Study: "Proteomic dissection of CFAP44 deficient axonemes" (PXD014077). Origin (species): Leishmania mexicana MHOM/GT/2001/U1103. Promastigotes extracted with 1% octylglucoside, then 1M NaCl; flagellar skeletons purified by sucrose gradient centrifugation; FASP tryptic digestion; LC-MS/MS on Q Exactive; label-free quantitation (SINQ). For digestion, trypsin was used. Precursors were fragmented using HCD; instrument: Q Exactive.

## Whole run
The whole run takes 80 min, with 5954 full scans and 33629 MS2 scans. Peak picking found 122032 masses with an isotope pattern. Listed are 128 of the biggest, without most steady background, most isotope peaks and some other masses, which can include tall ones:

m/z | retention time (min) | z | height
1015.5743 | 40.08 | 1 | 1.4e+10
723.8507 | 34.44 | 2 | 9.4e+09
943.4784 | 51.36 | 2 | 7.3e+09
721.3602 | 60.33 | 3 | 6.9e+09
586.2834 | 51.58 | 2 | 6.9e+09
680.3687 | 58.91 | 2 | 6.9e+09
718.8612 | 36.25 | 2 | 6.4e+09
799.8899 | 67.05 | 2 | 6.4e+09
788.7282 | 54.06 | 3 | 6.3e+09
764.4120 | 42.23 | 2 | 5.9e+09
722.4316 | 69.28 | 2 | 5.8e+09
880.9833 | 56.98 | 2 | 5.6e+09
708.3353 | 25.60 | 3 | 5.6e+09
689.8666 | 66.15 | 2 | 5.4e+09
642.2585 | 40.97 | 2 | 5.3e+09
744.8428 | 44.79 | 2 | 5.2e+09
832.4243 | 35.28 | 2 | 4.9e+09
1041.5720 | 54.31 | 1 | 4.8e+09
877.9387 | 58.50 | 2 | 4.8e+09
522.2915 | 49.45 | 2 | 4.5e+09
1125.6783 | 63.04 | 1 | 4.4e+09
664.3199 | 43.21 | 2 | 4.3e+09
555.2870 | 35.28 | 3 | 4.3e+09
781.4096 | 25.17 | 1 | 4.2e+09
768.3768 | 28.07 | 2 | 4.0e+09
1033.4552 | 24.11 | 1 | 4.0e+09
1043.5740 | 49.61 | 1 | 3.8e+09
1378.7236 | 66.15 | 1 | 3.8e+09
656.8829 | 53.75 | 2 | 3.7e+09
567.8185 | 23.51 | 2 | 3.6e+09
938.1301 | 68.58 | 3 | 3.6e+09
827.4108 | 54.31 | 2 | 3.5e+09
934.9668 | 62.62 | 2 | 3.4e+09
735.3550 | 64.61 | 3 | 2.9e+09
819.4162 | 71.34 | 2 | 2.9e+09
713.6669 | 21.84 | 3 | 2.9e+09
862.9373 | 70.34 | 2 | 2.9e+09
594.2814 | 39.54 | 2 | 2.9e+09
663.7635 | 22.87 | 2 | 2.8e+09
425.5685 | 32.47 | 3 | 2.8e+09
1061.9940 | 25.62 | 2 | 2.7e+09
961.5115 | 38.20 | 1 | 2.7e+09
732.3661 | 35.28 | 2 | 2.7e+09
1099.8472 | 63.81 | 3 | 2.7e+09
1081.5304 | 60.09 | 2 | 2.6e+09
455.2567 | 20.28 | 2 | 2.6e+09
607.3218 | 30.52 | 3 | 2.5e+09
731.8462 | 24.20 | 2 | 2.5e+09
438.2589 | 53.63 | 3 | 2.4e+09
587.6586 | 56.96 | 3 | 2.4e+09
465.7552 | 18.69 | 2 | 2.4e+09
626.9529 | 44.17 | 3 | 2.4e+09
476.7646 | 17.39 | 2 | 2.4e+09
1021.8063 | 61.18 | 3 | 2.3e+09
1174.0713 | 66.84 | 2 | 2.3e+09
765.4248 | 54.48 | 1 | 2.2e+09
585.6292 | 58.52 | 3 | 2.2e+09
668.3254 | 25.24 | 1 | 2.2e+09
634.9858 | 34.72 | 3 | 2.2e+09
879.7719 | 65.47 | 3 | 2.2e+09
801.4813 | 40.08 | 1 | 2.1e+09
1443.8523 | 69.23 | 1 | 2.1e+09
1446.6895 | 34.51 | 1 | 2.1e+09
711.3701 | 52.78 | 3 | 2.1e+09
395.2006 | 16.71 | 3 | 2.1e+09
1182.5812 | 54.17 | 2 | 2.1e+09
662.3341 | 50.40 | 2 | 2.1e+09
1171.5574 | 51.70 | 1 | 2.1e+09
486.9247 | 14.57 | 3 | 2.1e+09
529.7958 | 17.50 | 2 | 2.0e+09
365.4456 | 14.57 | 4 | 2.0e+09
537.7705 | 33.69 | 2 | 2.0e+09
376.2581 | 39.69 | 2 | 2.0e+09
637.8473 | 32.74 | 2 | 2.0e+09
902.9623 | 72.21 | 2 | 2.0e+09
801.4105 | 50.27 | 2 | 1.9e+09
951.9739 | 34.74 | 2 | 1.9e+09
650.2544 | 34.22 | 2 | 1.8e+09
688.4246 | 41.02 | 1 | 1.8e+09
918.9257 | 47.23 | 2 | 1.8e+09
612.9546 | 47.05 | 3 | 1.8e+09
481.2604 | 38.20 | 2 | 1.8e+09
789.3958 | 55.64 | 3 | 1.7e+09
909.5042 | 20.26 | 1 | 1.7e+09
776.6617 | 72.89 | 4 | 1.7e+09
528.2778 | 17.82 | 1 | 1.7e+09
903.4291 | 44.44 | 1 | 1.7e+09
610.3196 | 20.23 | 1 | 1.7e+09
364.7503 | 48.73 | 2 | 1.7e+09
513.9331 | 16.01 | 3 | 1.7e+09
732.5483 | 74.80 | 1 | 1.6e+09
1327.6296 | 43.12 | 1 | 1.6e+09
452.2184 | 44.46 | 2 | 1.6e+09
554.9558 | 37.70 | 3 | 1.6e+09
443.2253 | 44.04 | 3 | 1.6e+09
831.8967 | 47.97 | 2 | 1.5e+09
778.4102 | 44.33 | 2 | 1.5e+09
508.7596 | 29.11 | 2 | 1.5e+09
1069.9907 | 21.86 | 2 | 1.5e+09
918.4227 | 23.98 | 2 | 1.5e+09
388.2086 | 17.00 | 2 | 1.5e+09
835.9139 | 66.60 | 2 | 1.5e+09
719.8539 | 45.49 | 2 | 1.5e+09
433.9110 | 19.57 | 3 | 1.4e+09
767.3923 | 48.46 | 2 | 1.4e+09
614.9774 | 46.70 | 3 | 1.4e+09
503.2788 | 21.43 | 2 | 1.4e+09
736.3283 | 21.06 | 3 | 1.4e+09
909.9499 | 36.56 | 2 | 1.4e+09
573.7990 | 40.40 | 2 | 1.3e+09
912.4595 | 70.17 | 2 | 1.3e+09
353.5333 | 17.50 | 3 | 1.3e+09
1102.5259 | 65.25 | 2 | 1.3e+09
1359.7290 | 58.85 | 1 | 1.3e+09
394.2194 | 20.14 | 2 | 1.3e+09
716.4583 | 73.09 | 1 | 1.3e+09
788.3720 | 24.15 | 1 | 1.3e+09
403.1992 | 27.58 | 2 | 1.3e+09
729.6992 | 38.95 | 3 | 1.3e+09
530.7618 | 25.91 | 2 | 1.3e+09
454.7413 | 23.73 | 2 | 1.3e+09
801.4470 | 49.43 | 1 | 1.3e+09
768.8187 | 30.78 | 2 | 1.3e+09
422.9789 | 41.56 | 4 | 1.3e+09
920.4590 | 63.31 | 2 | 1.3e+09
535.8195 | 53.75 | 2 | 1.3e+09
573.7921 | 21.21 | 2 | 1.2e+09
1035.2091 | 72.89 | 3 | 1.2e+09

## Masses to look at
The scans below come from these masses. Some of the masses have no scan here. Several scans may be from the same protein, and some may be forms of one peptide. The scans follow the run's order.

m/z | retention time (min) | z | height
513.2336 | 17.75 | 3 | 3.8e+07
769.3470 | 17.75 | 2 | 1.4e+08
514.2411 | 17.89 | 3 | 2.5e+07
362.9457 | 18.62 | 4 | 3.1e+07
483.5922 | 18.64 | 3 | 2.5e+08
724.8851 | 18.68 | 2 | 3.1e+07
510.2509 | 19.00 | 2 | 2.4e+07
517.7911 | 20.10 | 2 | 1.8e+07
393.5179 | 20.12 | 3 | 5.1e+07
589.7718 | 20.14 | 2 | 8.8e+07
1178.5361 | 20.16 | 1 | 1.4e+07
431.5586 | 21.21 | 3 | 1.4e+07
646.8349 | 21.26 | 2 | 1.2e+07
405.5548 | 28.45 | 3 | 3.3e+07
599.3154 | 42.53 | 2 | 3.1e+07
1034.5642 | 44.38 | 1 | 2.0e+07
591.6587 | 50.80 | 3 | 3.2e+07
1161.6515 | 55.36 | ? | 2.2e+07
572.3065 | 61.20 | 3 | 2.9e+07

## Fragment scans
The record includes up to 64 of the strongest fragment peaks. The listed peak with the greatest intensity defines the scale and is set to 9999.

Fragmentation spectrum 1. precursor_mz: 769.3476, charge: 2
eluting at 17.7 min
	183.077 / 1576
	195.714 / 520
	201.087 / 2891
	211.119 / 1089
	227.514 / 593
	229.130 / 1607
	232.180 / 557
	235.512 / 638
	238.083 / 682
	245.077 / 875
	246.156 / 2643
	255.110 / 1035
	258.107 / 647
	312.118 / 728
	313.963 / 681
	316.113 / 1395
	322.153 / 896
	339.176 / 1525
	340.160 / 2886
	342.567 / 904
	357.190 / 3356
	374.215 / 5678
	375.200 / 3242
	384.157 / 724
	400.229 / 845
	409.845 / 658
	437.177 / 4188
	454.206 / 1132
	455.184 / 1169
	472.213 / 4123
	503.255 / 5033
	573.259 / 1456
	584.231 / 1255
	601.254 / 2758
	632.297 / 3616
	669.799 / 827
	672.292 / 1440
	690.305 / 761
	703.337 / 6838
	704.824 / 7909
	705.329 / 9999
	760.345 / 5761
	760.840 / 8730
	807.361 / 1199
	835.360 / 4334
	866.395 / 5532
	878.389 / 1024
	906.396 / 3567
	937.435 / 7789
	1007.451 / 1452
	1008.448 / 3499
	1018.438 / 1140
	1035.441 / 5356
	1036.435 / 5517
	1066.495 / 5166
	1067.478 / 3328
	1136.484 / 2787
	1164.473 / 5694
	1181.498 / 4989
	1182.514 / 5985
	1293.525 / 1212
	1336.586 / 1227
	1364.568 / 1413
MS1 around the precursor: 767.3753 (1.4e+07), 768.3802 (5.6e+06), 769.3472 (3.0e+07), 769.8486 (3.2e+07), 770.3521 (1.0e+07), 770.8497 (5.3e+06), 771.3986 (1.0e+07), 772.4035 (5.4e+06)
Proposed sequence: EARDEAYAEEQAR, 0.99
From: Cilia- and flagella-associated protein 45 (LMXM_10_1150, E9ANC5)
Identified fragments: 183.077 -> b2-H2O | 201.087 -> b2 | 229.130 -> y2-NH3 | 245.077 -> int(DE) | 246.156 -> y2 | 258.107 -> int(EQ) | 316.113 -> int(DEA) | 339.176 -> b3-H2O | 340.160 -> b3-NH3 | 357.190 -> b3 | 374.215 -> y3 | 454.206 -> b4-H2O | 455.184 -> b4-NH3 | 472.213 -> b4 | 503.255 -> y4 | 573.259 -> a5 | 584.231 -> b5-NH3 | 601.254 -> b5 | 632.297 -> y5 | 672.292 -> b6 | 703.337 -> y6 | 704.824 -> y12++ | 705.329 -> y12++ 13C | 760.345 -> p-H2O++ | 760.840 -> p-NH3++ | 807.361 -> a7 | 835.360 -> b7 | 866.395 -> y7 | 906.396 -> b8 | 937.435 -> y8 | 1035.441 -> b9 | 1066.495 -> y9 | 1136.484 -> a10 | 1164.473 -> b10 | 1181.498 -> y10

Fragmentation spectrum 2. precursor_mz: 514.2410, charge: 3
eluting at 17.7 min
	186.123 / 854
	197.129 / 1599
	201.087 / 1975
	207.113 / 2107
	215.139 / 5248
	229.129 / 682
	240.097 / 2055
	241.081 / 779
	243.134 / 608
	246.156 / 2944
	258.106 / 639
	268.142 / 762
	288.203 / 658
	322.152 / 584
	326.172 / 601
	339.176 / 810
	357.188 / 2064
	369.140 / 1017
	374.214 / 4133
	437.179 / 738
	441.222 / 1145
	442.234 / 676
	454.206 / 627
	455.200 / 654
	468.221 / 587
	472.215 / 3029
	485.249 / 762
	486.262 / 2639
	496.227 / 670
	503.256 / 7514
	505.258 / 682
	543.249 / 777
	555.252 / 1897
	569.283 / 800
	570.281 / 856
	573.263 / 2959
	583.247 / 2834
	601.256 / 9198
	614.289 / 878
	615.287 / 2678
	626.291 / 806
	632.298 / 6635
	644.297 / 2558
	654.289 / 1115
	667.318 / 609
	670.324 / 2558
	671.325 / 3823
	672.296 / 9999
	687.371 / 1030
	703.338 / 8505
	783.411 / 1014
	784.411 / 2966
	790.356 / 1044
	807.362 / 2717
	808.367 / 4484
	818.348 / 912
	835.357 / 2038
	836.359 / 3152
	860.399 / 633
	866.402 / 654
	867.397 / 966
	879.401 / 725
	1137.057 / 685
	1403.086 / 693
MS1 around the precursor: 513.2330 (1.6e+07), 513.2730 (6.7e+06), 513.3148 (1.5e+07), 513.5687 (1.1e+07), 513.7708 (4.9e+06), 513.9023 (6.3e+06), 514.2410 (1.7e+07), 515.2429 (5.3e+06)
Proposed sequence: EARDEAYAEEQAR selected as M+3, 0.99
From: Cilia- and flagella-associated protein 45 (LMXM_10_1150, E9ANC5)
Identified fragments: 201.087 -> b2 | 229.129 -> y2-NH3 | 240.097 -> int(EQ-H2O) | 246.156 -> y2 | 258.106 -> int(EQ) | 339.176 -> b3-H2O | 357.188 -> b3 | 374.214 -> y3 | 454.206 -> b4-H2O | 472.215 -> b4 | 485.249 -> y4-H2O | 503.256 -> y4 | 573.263 -> a5 | 583.247 -> b5-H2O | 601.256 -> b5 | 614.289 -> y5-H2O | 615.287 -> y5-H2O 13C | 632.298 -> y5 | 644.297 -> a6 | 654.289 -> b6-H2O | 672.296 -> b6 | 703.338 -> y6 | 807.362 -> a7 | 808.367 -> a7 13C | 835.357 -> b7 | 836.359 -> b7 13C | 866.402 -> y7

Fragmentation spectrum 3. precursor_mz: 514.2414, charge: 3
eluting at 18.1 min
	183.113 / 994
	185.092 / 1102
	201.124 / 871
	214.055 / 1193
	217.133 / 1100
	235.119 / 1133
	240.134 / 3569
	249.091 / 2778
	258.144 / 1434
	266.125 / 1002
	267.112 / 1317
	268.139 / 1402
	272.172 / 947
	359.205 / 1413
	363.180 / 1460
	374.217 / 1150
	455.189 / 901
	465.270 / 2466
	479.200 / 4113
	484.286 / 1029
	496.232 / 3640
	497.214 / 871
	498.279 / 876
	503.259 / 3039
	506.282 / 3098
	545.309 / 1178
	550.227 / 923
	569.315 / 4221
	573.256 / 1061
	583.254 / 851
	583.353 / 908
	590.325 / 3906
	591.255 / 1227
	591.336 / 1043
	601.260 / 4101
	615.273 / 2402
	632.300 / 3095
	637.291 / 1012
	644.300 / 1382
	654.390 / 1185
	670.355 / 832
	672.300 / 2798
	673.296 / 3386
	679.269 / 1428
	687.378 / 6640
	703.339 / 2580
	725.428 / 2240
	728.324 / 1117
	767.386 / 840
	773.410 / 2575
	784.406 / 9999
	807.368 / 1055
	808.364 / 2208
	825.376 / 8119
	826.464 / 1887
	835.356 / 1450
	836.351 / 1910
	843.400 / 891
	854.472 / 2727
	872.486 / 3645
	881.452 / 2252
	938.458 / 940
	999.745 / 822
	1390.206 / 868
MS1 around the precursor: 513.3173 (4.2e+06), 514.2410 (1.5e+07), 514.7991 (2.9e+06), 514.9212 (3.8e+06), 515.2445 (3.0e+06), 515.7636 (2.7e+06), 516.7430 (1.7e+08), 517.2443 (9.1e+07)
Proposed sequence: EARDEAYAEEQAR selected as M+3, 0.99
From: Cilia- and flagella-associated protein 45 (LMXM_10_1150, E9ANC5)
Identified fragments: 374.217 -> y3 | 455.189 -> b4-NH3 | 503.259 -> y4 | 583.254 -> b5-H2O | 591.255 -> y10++ | 601.260 -> b5 | 615.273 -> y5-NH3 | 632.300 -> y5 | 644.300 -> a6 | 672.300 -> b6 | 673.296 -> b12-H2O++ | 703.339 -> y6 | 807.368 -> a7 | 808.364 -> a7 13C | 835.356 -> b7

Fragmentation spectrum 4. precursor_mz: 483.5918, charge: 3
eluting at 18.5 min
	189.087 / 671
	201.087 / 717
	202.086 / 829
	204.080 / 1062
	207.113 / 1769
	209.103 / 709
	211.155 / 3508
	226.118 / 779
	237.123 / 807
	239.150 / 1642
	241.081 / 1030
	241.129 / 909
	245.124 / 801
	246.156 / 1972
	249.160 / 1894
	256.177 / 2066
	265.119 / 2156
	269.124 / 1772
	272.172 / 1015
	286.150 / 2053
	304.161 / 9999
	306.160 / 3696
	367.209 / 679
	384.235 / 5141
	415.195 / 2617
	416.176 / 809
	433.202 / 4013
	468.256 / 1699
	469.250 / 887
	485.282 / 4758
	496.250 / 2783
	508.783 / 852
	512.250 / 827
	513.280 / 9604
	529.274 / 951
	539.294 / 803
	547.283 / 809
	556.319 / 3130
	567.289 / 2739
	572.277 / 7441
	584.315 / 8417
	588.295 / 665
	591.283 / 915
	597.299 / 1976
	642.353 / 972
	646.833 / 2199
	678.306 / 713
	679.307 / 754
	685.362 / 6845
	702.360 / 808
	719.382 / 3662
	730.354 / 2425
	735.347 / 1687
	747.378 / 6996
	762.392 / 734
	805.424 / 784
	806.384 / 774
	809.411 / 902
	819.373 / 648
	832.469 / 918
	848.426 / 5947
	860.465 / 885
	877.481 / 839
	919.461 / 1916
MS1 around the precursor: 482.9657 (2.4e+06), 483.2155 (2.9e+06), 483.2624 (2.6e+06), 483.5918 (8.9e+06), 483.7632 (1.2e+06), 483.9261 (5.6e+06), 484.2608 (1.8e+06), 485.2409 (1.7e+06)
Proposed sequence: RVQEAYIREER, 0.99
From: Cilia- and flagella-associated protein 45 (LMXM_10_1150, E9ANC5)
Identified fragments: 201.087 -> int(EA) | 239.150 -> b2-NH3 | 256.177 -> b2 | 286.150 -> y2-H2O | 304.161 -> y2 | 367.209 -> b3-NH3 | 384.235 -> b3 | 415.195 -> y3-H2O | 416.176 -> y3-NH3 | 433.202 -> y3 | 485.282 -> a4 | 496.250 -> b4-NH3 | 508.783 -> b8++ | 513.280 -> b4 | 556.319 -> a5 | 567.289 -> b5-NH3 | 572.277 -> y4-NH3 | 584.315 -> b5 | 588.295 -> y9-H2O++ | 597.299 -> y9++ | 646.833 -> y10++ | 685.362 -> y5-NH3 | 719.382 -> a6 | 730.354 -> b6-NH3 | 747.378 -> b6 | 832.469 -> a7 | 848.426 -> y6-NH3 | 860.465 -> b7 | 919.461 -> y7-NH3

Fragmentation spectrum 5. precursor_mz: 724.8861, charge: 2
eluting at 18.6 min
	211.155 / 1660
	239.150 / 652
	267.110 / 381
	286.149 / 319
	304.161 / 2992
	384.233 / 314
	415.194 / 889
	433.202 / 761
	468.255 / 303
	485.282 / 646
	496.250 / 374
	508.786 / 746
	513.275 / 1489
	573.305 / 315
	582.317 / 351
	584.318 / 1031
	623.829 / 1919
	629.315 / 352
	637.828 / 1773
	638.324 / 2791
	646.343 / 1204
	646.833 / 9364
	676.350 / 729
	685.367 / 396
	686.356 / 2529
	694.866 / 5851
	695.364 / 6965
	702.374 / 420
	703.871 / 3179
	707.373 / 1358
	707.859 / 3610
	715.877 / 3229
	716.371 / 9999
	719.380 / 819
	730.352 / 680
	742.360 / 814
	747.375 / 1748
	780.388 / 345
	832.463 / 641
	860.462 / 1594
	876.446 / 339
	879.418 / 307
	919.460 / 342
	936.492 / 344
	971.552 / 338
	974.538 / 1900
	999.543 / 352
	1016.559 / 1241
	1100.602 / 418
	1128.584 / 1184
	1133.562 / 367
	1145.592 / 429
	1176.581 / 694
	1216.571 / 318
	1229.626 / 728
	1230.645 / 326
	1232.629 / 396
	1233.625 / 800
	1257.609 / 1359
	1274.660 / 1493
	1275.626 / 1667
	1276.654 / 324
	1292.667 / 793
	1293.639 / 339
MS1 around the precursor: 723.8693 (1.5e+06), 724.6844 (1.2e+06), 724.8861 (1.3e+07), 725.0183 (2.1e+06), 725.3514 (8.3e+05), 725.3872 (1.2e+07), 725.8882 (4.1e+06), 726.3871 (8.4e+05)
The same neutral mass as scan 4, in a different charge state and at about the same time. Recurring here: scan 4's b4, b5, b6, b7, b8++, y2, y3 and y10++.
Proposed sequence: RVQEAYIREER, 0.99
From: Cilia- and flagella-associated protein 45 (LMXM_10_1150, E9ANC5)
Identified fragments: 239.150 -> b2-NH3 | 286.149 -> y2-H2O | 304.161 -> y2 | 384.233 -> b3 | 415.194 -> y3-H2O | 433.202 -> y3 | 485.282 -> a4 | 496.250 -> b4-NH3 | 508.786 -> b8++ | 513.275 -> b4 | 573.305 -> b9++ | 584.318 -> b5 | 629.315 -> b10-NH3++ | 637.828 -> b10++ | 638.324 -> y10-NH3++ | 646.833 -> y10++ | 685.367 -> y5-NH3 | 715.877 -> p-H2O++ | 716.371 -> p-NH3++ | 719.380 -> a6 | 730.352 -> b6-NH3 | 747.375 -> b6 | 832.463 -> a7 | 860.462 -> b7 | 919.460 -> y7-NH3 | 936.492 -> y7 | 999.543 -> b8-NH3 | 1016.559 -> b8 | 1128.584 -> b9-NH3 | 1145.592 -> b9 | 1176.581 -> y9-NH3 | 1257.609 -> b10-NH3 | 1274.660 -> b10 | 1275.626 -> y10-NH3 | 1292.667 -> y10

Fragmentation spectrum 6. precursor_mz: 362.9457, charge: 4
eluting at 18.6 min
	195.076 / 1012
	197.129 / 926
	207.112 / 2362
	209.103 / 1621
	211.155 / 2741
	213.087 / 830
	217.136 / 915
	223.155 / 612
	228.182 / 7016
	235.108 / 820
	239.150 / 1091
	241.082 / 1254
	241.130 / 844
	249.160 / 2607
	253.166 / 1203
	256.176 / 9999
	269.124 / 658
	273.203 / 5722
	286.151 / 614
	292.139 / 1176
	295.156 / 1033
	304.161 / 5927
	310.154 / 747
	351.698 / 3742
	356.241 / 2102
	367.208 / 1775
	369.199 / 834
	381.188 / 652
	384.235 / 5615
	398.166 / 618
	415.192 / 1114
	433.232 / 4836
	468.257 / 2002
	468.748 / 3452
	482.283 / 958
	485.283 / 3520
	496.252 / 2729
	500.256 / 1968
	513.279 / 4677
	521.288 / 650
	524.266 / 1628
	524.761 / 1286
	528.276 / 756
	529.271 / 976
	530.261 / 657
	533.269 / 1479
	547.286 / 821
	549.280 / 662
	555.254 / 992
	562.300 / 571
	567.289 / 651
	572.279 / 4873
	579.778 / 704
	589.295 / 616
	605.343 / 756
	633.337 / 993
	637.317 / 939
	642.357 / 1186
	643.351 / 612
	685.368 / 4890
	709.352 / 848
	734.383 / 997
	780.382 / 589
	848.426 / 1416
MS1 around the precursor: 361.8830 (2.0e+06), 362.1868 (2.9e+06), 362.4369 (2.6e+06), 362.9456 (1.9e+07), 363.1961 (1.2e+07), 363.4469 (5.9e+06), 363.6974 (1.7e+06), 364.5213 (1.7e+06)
The same neutral mass as scan 4, at another charge and at about the same time. The peaks in common include scan 4's b2, b3, b4 and y2.
Proposed sequence: RVQEAYIREER, 0.99
From: Cilia- and flagella-associated protein 45 (LMXM_10_1150, E9ANC5)
Identified fragments: 207.112 -> int(AY-CO) | 228.182 -> a2 | 235.108 -> int(AY) | 239.150 -> b2-NH3 | 256.176 -> b2 | 286.151 -> y2-H2O | 295.156 -> y4++ | 304.161 -> y2 | 351.698 -> y5++ | 356.241 -> a3 | 367.208 -> b3-NH3 | 384.235 -> b3 | 415.192 -> y3-H2O | 433.232 -> y6++ | 468.748 -> y7++ | 485.283 -> a4 | 496.252 -> b4-NH3 | 513.279 -> b4 | 524.266 -> y8-H2O++ | 524.761 -> y8-NH3++ | 528.276 -> int(IREE) | 533.269 -> y8++ | 562.300 -> int(YIRE) | 567.289 -> b5-NH3 | 572.279 -> y4-NH3 | 685.368 -> y5-NH3 | 848.426 -> y6-NH3

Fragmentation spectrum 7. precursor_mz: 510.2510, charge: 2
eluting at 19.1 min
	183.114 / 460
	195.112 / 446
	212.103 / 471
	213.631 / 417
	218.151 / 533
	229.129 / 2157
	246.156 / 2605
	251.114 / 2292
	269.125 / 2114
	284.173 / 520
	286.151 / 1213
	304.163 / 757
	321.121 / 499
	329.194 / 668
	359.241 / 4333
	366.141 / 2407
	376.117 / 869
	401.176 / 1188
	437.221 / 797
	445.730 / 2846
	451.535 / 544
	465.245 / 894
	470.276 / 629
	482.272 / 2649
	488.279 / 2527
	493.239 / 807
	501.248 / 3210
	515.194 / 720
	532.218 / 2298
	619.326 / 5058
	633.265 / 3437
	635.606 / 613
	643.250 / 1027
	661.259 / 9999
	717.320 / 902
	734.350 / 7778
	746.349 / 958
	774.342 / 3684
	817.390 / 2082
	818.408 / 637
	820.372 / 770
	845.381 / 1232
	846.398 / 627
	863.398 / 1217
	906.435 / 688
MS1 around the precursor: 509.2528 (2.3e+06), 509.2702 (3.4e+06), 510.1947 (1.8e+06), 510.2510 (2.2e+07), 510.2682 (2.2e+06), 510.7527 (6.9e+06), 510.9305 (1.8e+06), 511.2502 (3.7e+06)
Proposed sequence: ERDMEIAR, 0.99
From: Cilia- and flagella-associated protein 45 (LMXM_10_1150, E9ANC5)
Identified fragments: 229.129 -> y2-NH3 | 246.156 -> y2 | 269.125 -> b2-NH3 | 286.151 -> b2 | 359.241 -> y3 | 376.117 -> int(DME) | 401.176 -> b3 | 437.221 -> y7-NH3++ | 445.730 -> y7++ | 470.276 -> y4-H2O | 488.279 -> y4 | 501.248 -> p-H2O++ | 515.194 -> b4-NH3 | 532.218 -> b4 | 619.326 -> y5 | 633.265 -> a5 | 643.250 -> b5-H2O | 661.259 -> b5 | 717.320 -> y6-NH3 | 734.350 -> y6 | 746.349 -> a6 | 774.342 -> b6 | 817.390 -> a7 | 845.381 -> b7

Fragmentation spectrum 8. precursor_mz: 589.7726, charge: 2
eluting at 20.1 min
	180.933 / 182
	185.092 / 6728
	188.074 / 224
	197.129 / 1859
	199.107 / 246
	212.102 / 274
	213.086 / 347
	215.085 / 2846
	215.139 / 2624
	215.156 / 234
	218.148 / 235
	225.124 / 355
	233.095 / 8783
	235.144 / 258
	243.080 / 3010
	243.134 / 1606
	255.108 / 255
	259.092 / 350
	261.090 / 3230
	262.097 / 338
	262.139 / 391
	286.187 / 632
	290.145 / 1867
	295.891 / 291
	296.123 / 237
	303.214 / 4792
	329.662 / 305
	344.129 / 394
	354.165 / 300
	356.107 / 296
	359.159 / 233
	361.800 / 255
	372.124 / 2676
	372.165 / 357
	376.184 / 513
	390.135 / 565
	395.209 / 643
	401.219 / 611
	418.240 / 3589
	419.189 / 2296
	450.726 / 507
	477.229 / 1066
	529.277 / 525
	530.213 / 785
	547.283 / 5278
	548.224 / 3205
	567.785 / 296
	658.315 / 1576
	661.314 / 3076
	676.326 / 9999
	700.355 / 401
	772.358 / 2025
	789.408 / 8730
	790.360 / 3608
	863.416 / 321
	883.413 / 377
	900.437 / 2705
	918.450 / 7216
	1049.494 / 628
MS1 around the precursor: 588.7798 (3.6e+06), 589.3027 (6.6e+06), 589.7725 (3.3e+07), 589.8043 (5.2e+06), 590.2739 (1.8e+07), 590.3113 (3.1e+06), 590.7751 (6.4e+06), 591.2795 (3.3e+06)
Proposed sequence: EMELEEDRK, 0.99
From: Cilia- and flagella-associated protein 45 (LMXM_10_1150, E9ANC5)
Identified fragments: 215.139 -> int(EL-CO) | 225.124 -> int(EL-H2O) | 233.095 -> a2 | 243.080 -> b2-H2O | 243.134 -> int(EL) | 259.092 -> int(EE) | 261.090 -> b2 | 286.187 -> y2-NH3 | 303.214 -> y2 | 329.662 -> y5-H2O++ | 372.124 -> b3-H2O | 390.135 -> b3 | 395.209 -> y6++ | 418.240 -> y3 | 450.726 -> y7-H2O++ | 529.277 -> y4-H2O | 547.283 -> y4 | 658.315 -> y5-H2O | 676.326 -> y5 | 789.408 -> y6 | 900.437 -> y7-H2O | 918.450 -> y7 | 1049.494 -> y8

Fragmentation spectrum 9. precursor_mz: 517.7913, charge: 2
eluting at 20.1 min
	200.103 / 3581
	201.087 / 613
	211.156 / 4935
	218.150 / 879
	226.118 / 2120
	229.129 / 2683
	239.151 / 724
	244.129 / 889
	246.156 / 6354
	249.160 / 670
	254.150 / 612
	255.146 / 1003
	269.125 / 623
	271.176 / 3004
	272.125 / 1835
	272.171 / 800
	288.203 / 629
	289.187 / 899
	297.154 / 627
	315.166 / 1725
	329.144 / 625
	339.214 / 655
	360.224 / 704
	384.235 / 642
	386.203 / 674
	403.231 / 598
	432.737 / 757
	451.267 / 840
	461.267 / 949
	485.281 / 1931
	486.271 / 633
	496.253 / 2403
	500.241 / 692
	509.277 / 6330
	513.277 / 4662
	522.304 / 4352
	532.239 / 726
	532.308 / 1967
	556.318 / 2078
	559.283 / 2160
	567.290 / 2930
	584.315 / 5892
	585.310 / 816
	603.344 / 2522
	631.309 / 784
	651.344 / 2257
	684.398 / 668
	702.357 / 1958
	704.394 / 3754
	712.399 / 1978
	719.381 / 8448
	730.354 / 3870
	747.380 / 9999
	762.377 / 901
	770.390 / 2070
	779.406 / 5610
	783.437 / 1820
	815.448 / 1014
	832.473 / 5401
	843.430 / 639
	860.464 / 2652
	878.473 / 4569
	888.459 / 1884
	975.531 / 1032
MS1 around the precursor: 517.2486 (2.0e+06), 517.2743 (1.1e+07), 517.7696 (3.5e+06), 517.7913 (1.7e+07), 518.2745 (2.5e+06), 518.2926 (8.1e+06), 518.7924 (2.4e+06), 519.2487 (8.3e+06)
Relative to scan 4, this peptide measures about 414.19 Da lighter. Shared peaks include scan 4's b3, b4, b5, b6 and b7.
Proposed sequence: RVQEAYIR, 0.99
From: Cilia- and flagella-associated protein 45 (LMXM_10_1150, E9ANC5)
Identified fragments: 201.087 -> int(EA) | 239.151 -> b2-NH3 | 271.176 -> y2-NH3 | 288.203 -> y2 | 329.144 -> int(QEA) | 384.235 -> b3 | 451.267 -> y3 | 485.281 -> a4 | 496.253 -> b4-NH3 | 509.277 -> p-NH3++ | 513.277 -> b4 | 522.304 -> y4 | 556.318 -> a5 | 567.290 -> b5-NH3 | 584.315 -> b5 | 651.344 -> y5 | 719.381 -> a6 | 730.354 -> b6-NH3 | 747.380 -> b6 | 762.377 -> y6-NH3 | 779.406 -> y6 | 832.473 -> a7 | 843.430 -> b7-NH3 | 860.464 -> b7 | 878.473 -> y7
Likely interfering peptide: AGAMTAATAAAK (2+), giving 200.103 -> b3 | 218.150 -> y2 | 289.187 -> y3 | 360.224 -> y4 | 532.308 -> y6 | 603.344 -> y7 | 704.394 -> y8

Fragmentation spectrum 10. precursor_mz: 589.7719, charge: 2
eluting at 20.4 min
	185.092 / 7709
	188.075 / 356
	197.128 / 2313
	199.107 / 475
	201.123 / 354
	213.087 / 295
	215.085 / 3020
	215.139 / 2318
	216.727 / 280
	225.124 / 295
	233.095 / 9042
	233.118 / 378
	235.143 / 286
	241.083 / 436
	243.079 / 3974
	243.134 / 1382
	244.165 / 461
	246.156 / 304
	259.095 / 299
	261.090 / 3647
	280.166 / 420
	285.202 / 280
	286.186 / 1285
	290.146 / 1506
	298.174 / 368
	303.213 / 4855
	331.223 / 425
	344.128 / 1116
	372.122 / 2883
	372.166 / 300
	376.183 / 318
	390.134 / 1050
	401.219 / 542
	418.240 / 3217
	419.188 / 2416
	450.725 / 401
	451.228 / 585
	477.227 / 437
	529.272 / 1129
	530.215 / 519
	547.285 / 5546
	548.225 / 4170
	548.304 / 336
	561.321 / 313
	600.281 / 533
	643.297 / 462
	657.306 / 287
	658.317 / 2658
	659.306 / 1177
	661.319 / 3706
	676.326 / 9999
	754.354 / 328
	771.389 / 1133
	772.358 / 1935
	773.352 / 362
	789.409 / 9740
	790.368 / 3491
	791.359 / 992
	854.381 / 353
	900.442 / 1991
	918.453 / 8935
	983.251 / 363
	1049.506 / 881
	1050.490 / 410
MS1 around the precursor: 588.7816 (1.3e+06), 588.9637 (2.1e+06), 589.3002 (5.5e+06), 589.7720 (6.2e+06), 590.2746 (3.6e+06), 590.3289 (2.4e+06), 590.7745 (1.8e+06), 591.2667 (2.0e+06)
Same precursor as scan 8 and at about the same time. The peaks in common include that scan's b2, b3, y2, y3, y4, y5, y6 and y7.
Proposed sequence: EMELEEDRK, 0.99
From: Cilia- and flagella-associated protein 45 (LMXM_10_1150, E9ANC5)
Identified fragments: 215.139 -> int(EL-CO) | 225.124 -> int(EL-H2O) | 233.095 -> a2 | 241.083 -> int(EE-H2O) | 243.079 -> b2-H2O | 243.134 -> int(EL) | 259.095 -> int(EE) | 261.090 -> b2 | 285.202 -> y2-H2O | 286.186 -> y2-NH3 | 303.213 -> y2 | 372.122 -> b3-H2O | 390.134 -> b3 | 401.219 -> y3-NH3 | 418.240 -> y3 | 450.725 -> y7-H2O++ | 529.272 -> y4-H2O | 547.285 -> y4 | 658.317 -> y5-H2O | 659.306 -> y5-NH3 | 676.326 -> y5 | 789.409 -> y6 | 900.442 -> y7-H2O | 918.453 -> y7

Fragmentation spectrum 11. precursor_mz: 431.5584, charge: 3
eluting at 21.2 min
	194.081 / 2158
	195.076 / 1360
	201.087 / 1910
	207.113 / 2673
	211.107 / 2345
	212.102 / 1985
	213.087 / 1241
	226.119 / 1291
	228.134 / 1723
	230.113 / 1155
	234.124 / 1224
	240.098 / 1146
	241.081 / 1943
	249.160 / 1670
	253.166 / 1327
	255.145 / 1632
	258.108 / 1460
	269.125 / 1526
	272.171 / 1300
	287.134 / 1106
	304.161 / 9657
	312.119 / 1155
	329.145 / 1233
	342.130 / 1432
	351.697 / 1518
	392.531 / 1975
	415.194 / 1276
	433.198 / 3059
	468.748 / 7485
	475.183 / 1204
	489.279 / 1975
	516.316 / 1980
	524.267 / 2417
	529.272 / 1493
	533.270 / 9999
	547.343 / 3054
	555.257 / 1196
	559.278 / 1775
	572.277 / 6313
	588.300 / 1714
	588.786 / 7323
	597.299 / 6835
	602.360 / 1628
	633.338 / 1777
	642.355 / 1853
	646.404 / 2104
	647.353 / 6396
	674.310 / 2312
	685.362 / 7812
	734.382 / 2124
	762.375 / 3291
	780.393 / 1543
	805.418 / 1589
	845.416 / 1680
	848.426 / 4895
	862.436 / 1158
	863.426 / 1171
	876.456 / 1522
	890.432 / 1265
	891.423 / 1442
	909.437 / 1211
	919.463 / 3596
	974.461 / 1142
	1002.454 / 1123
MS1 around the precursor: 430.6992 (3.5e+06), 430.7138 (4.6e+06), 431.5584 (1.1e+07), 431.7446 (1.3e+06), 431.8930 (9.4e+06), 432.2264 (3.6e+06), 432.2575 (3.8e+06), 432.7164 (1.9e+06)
Compared with scan 4, the neutral mass is about 156.10 Da lighter. Shared peaks include scan 4's y2, y3 and y9++. Shifted by that mass: that scan's b3 to 228.134 (b2 here).
Proposed sequence: VQEAYIREER, 0.99
From: Cilia- and flagella-associated protein 45 (LMXM_10_1150, E9ANC5)
Identified fragments: 201.087 -> int(EA) | 211.107 -> b2-NH3 | 228.134 -> b2 | 230.113 -> int(QE-CO) | 240.098 -> int(QE-H2O) | 258.108 -> int(QE) | 287.134 -> y2-NH3 | 304.161 -> y2 | 329.145 -> int(QEA) | 351.697 -> y5++ | 415.194 -> y3-H2O | 433.198 -> y3 | 468.748 -> y7++ | 524.267 -> y8-H2O++ | 533.270 -> y8++ | 572.277 -> y4-NH3 | 588.786 -> y9-NH3++ | 597.299 -> y9++ | 685.362 -> y5-NH3 | 848.426 -> y6-NH3 | 919.463 -> y7-NH3

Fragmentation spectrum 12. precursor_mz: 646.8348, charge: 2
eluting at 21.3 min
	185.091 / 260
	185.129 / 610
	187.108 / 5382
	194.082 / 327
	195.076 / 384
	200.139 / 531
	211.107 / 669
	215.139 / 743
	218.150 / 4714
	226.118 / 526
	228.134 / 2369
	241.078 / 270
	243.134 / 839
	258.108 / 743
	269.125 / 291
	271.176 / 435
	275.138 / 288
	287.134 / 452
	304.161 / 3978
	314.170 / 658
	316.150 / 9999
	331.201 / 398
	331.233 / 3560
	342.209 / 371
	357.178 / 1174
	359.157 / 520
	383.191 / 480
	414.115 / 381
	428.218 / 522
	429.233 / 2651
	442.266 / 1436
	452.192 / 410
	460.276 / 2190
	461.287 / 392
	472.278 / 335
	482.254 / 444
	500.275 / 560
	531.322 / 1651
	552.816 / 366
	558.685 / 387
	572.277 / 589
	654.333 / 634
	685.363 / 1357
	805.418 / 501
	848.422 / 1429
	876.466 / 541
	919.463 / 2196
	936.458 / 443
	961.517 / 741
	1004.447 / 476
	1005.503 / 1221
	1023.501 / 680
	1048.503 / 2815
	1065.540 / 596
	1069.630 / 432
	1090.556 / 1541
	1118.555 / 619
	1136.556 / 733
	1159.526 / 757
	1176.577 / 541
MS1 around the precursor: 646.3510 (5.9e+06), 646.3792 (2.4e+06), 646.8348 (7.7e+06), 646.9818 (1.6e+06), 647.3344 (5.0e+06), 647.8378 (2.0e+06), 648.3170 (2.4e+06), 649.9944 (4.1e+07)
Compared with scan 4, the neutral mass is about 156.10 Da lighter. Shared peaks include that scan's y2. Shifted by that mass: that scan's b3 to 228.134 (b2 here), b4 to 357.178 (b3 here), b5 to 428.218 (b4 here).
Proposed sequence: VQEAYIREER, 0.98
From: Cilia- and flagella-associated protein 45 (LMXM_10_1150, E9ANC5)
Identified fragments: 200.139 -> a2 | 211.107 -> b2-NH3 | 228.134 -> b2 | 287.134 -> y2-NH3 | 304.161 -> y2 | 357.178 -> b3 | 428.218 -> b4 | 572.277 -> y4-NH3 | 685.363 -> y5-NH3 | 848.422 -> y6-NH3 | 919.463 -> y7-NH3 | 1048.503 -> y8-NH3 | 1065.540 -> y8 | 1090.556 -> a9 | 1118.555 -> b9 | 1176.577 -> y9-NH3

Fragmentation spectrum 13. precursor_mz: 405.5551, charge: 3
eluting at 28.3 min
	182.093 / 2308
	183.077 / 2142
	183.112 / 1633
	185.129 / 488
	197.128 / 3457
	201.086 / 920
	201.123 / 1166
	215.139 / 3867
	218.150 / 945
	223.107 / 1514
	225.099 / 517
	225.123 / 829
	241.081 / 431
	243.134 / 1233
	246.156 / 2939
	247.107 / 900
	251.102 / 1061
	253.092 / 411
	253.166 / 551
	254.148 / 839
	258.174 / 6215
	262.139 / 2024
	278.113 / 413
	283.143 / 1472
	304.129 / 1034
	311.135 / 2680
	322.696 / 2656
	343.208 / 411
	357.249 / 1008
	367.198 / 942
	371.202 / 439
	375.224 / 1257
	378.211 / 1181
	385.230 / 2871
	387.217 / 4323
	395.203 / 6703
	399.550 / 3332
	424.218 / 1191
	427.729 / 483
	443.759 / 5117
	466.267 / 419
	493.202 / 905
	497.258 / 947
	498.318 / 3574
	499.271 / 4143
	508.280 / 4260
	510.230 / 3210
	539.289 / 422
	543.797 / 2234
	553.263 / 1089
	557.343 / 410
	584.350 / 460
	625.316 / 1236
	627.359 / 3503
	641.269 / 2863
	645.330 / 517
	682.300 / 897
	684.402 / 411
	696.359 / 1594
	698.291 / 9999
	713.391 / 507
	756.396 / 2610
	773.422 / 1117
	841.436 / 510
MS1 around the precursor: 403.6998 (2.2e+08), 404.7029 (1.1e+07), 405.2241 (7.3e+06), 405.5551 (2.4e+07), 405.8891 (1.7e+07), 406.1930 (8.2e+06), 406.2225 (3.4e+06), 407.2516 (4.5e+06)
Proposed sequence: QAELEELRAR, 0.99
From: Cilia- and flagella-associated protein 45 (LMXM_10_1150, E9ANC5)
Identified fragments: 182.093 -> b2-H2O | 183.077 -> b2-NH3 | 201.086 -> int(AE) | 215.139 -> int(EL-CO) | 225.123 -> int(EL-H2O) | 243.134 -> int(EL) | 246.156 -> y2 | 258.174 -> y4++ | 311.135 -> b3-H2O | 322.696 -> y5++ | 378.211 -> y6-H2O++ | 385.230 -> y3-NH3 | 387.217 -> y6++ | 399.550 -> p-H2O+++ | 424.218 -> b4-H2O | 443.759 -> y7++ | 498.318 -> y4-NH3 | 499.271 -> y8-H2O++ | 508.280 -> y8++ | 543.797 -> y9++ | 553.263 -> b5-H2O | 627.359 -> y5-NH3 | 682.300 -> b6-H2O | 756.396 -> y6-NH3 | 773.422 -> y6

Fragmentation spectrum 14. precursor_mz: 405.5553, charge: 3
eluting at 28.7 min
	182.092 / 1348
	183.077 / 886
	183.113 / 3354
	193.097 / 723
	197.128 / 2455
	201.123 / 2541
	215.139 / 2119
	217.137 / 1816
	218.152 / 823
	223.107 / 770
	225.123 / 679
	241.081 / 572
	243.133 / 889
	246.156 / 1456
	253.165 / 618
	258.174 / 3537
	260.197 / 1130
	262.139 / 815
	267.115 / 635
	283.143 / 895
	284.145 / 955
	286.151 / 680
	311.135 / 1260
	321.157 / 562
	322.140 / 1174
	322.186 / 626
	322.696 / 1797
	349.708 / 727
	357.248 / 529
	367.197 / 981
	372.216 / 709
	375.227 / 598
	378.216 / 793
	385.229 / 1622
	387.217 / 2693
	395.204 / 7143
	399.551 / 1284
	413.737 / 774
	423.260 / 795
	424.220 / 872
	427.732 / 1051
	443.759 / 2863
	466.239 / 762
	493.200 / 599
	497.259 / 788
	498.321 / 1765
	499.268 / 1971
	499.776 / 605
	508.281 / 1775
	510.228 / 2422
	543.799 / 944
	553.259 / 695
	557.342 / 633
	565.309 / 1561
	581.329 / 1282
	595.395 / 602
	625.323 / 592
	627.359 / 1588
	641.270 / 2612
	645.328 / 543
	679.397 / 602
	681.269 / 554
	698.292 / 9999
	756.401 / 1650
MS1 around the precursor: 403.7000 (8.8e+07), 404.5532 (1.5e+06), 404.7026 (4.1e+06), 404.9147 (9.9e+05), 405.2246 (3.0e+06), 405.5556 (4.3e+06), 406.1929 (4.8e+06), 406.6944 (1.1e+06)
The same precursor as scan 13 and at about the same time. The peaks in common include scan 13's y2, y4++, y5++, y6++, y7++, y8++ and y9++.
Proposed sequence: QAELEELRAR, 0.99
From: Cilia- and flagella-associated protein 45 (LMXM_10_1150, E9ANC5)
Identified fragments: 182.092 -> b2-H2O | 183.077 -> b2-NH3 | 246.156 -> y2 | 258.174 -> y4++ | 311.135 -> b3-H2O | 322.696 -> y5++ | 378.216 -> y6-H2O++ | 385.229 -> y3-NH3 | 387.217 -> y6++ | 399.551 -> p-H2O+++ | 424.220 -> b4-H2O | 443.759 -> y7++ | 508.281 -> y8++ | 543.799 -> y9++ | 553.259 -> b5-H2O | 627.359 -> y5-NH3 | 756.401 -> y6-NH3

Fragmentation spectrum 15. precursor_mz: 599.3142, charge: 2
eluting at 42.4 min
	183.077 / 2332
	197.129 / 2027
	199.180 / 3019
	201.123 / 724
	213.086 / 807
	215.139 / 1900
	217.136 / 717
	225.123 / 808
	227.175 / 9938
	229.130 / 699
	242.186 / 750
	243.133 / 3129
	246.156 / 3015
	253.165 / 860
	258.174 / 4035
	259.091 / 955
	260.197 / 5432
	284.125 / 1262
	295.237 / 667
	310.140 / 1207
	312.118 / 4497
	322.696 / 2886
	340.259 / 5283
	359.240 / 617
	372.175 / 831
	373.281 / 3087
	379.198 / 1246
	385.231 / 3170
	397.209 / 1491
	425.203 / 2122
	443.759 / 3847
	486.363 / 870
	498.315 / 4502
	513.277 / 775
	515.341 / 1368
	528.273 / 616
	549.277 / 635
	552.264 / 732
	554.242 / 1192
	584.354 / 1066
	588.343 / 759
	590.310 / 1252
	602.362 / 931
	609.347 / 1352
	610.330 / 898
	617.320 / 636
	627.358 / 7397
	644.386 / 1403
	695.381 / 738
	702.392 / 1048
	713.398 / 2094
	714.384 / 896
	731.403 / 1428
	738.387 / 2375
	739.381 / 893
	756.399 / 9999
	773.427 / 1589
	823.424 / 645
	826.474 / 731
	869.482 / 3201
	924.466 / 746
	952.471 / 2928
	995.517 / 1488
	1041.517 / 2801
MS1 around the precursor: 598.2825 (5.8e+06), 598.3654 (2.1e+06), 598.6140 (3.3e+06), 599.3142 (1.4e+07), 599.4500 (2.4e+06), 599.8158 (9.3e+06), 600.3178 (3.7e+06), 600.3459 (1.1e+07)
Relative to scan 13, this peptide measures about 17.03 Da lighter. The peaks in common include scan 13's y2, y5++, y6 and y7++.
Proposed sequence: [Gln->pyro-Glu]-QAELEELRAR, 0.99
From: Cilia- and flagella-associated protein 45 (LMXM_10_1150, E9ANC5)
Identified fragments: 183.077 -> b2 | 215.139 -> int(EL-CO) | 225.123 -> int(EL-H2O) | 229.130 -> y2-NH3 | 243.133 -> int(EL) | 246.156 -> y2 | 259.091 -> int(EE) | 284.125 -> a3 | 312.118 -> b3 | 322.696 -> y5++ | 372.175 -> int(ELE) | 385.231 -> y3-NH3 | 397.209 -> a4 | 425.203 -> b4 | 443.759 -> y7++ | 498.315 -> y4-NH3 | 515.341 -> y4 | 554.242 -> b5 | 590.310 -> p-H2O++ | 627.358 -> y5-NH3 | 644.386 -> y5 | 756.399 -> y6-NH3 | 773.427 -> y6 | 869.482 -> y7-NH3 | 952.471 -> b8

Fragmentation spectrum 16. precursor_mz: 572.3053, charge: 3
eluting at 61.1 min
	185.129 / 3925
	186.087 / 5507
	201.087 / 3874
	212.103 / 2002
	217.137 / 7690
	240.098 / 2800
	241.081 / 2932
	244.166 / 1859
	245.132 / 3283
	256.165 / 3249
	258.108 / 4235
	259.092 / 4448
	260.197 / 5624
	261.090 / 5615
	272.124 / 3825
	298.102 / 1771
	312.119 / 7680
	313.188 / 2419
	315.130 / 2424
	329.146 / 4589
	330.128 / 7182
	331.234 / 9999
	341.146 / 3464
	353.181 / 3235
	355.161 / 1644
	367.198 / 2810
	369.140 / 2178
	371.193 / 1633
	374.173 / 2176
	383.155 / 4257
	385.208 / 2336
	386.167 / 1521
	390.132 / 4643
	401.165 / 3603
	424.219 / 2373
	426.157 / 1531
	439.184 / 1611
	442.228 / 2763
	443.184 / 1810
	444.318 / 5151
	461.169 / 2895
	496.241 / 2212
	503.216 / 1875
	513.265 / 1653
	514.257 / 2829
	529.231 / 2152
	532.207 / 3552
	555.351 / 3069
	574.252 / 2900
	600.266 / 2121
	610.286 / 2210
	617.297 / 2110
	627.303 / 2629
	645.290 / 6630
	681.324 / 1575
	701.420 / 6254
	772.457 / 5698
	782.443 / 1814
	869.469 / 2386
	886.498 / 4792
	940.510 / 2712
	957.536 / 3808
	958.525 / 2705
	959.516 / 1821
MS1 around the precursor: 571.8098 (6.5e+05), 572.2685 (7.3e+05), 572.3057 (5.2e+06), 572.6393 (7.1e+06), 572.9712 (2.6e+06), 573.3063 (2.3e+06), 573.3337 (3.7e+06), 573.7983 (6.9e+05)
Proposed sequence: LMEEAAIANAEQIALK, 0.99
From: Cilia- and flagella-associated protein 45 (LMXM_10_1150, E9ANC5)
Identified fragments: 217.137 -> a2 | 245.132 -> b2 | 256.165 -> int(AAI) | 260.197 -> y2 | 272.124 -> int(EAA) | 312.119 -> int(EEA-H2O) | 313.188 -> int(QIA) | 315.130 -> int(NAE) | 329.146 -> int(AEQ) | 330.128 -> int(EEA) | 331.234 -> y3 | 353.181 -> int(EQI-H2O) | 371.193 -> int(EQI) | 374.173 -> b3 | 385.208 -> int(EAAI) | 386.167 -> int(ANAE) | 390.132 -> int(MEE) | 401.165 -> int(EEAA) | 442.228 -> int(AEQI) | 444.318 -> y4 | 461.169 -> int(MEEA) | 503.216 -> b4 | 555.351 -> y5-NH3 | 574.252 -> b5 | 617.297 -> a6 | 645.290 -> b6 | 701.420 -> y6 | 772.457 -> y7 | 869.469 -> y8-NH3 | 886.498 -> y8 | 940.510 -> y9-NH3 | 957.536 -> y9

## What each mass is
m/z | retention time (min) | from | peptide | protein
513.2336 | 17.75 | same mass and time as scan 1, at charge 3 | EARDEAYAEEQAR | Cilia- and flagella-associated protein 45 (E9ANC5)
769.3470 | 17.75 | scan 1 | EARDEAYAEEQAR | Cilia- and flagella-associated protein 45 (E9ANC5)
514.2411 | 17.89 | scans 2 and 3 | EARDEAYAEEQAR selected as M+3 | Cilia- and flagella-associated protein 45 (E9ANC5)
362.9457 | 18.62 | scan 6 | RVQEAYIREER | Cilia- and flagella-associated protein 45 (E9ANC5)
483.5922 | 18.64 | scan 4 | RVQEAYIREER | Cilia- and flagella-associated protein 45 (E9ANC5)
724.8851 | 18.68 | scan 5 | RVQEAYIREER | Cilia- and flagella-associated protein 45 (E9ANC5)
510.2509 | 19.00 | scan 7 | ERDMEIAR | Cilia- and flagella-associated protein 45 (E9ANC5)
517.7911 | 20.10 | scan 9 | RVQEAYIR | Cilia- and flagella-associated protein 45 (E9ANC5)
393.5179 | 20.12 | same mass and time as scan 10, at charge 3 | EMELEEDRK | Cilia- and flagella-associated protein 45 (E9ANC5)
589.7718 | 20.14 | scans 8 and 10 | EMELEEDRK | Cilia- and flagella-associated protein 45 (E9ANC5)
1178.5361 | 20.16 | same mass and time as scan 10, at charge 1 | EMELEEDRK | Cilia- and flagella-associated protein 45 (E9ANC5)
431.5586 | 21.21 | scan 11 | VQEAYIREER | Cilia- and flagella-associated protein 45 (E9ANC5)
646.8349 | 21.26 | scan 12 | VQEAYIREER | Cilia- and flagella-associated protein 45 (E9ANC5)
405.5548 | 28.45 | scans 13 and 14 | QAELEELRAR | Cilia- and flagella-associated protein 45 (E9ANC5)
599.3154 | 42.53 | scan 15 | [Gln->pyro-Glu]-QAELEELRAR | Cilia- and flagella-associated protein 45 (E9ANC5)
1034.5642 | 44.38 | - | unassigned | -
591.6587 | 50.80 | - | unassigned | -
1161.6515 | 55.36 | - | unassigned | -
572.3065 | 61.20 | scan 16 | LMEEAAIANAEQIALK | Cilia- and flagella-associated protein 45 (E9ANC5)

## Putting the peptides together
- Scans 1, 2, 3, 4, 5, 6, 7, 8, 9, 10, 11, 12, 13, 14, 15 and 16: 8 peptides of Cilia- and flagella-associated protein 45 (LMXM_10_1150, E9ANC5). These scans cover residues 248-263, 268-276, 285-297, 301-308 and 320-340 of its 480 residues.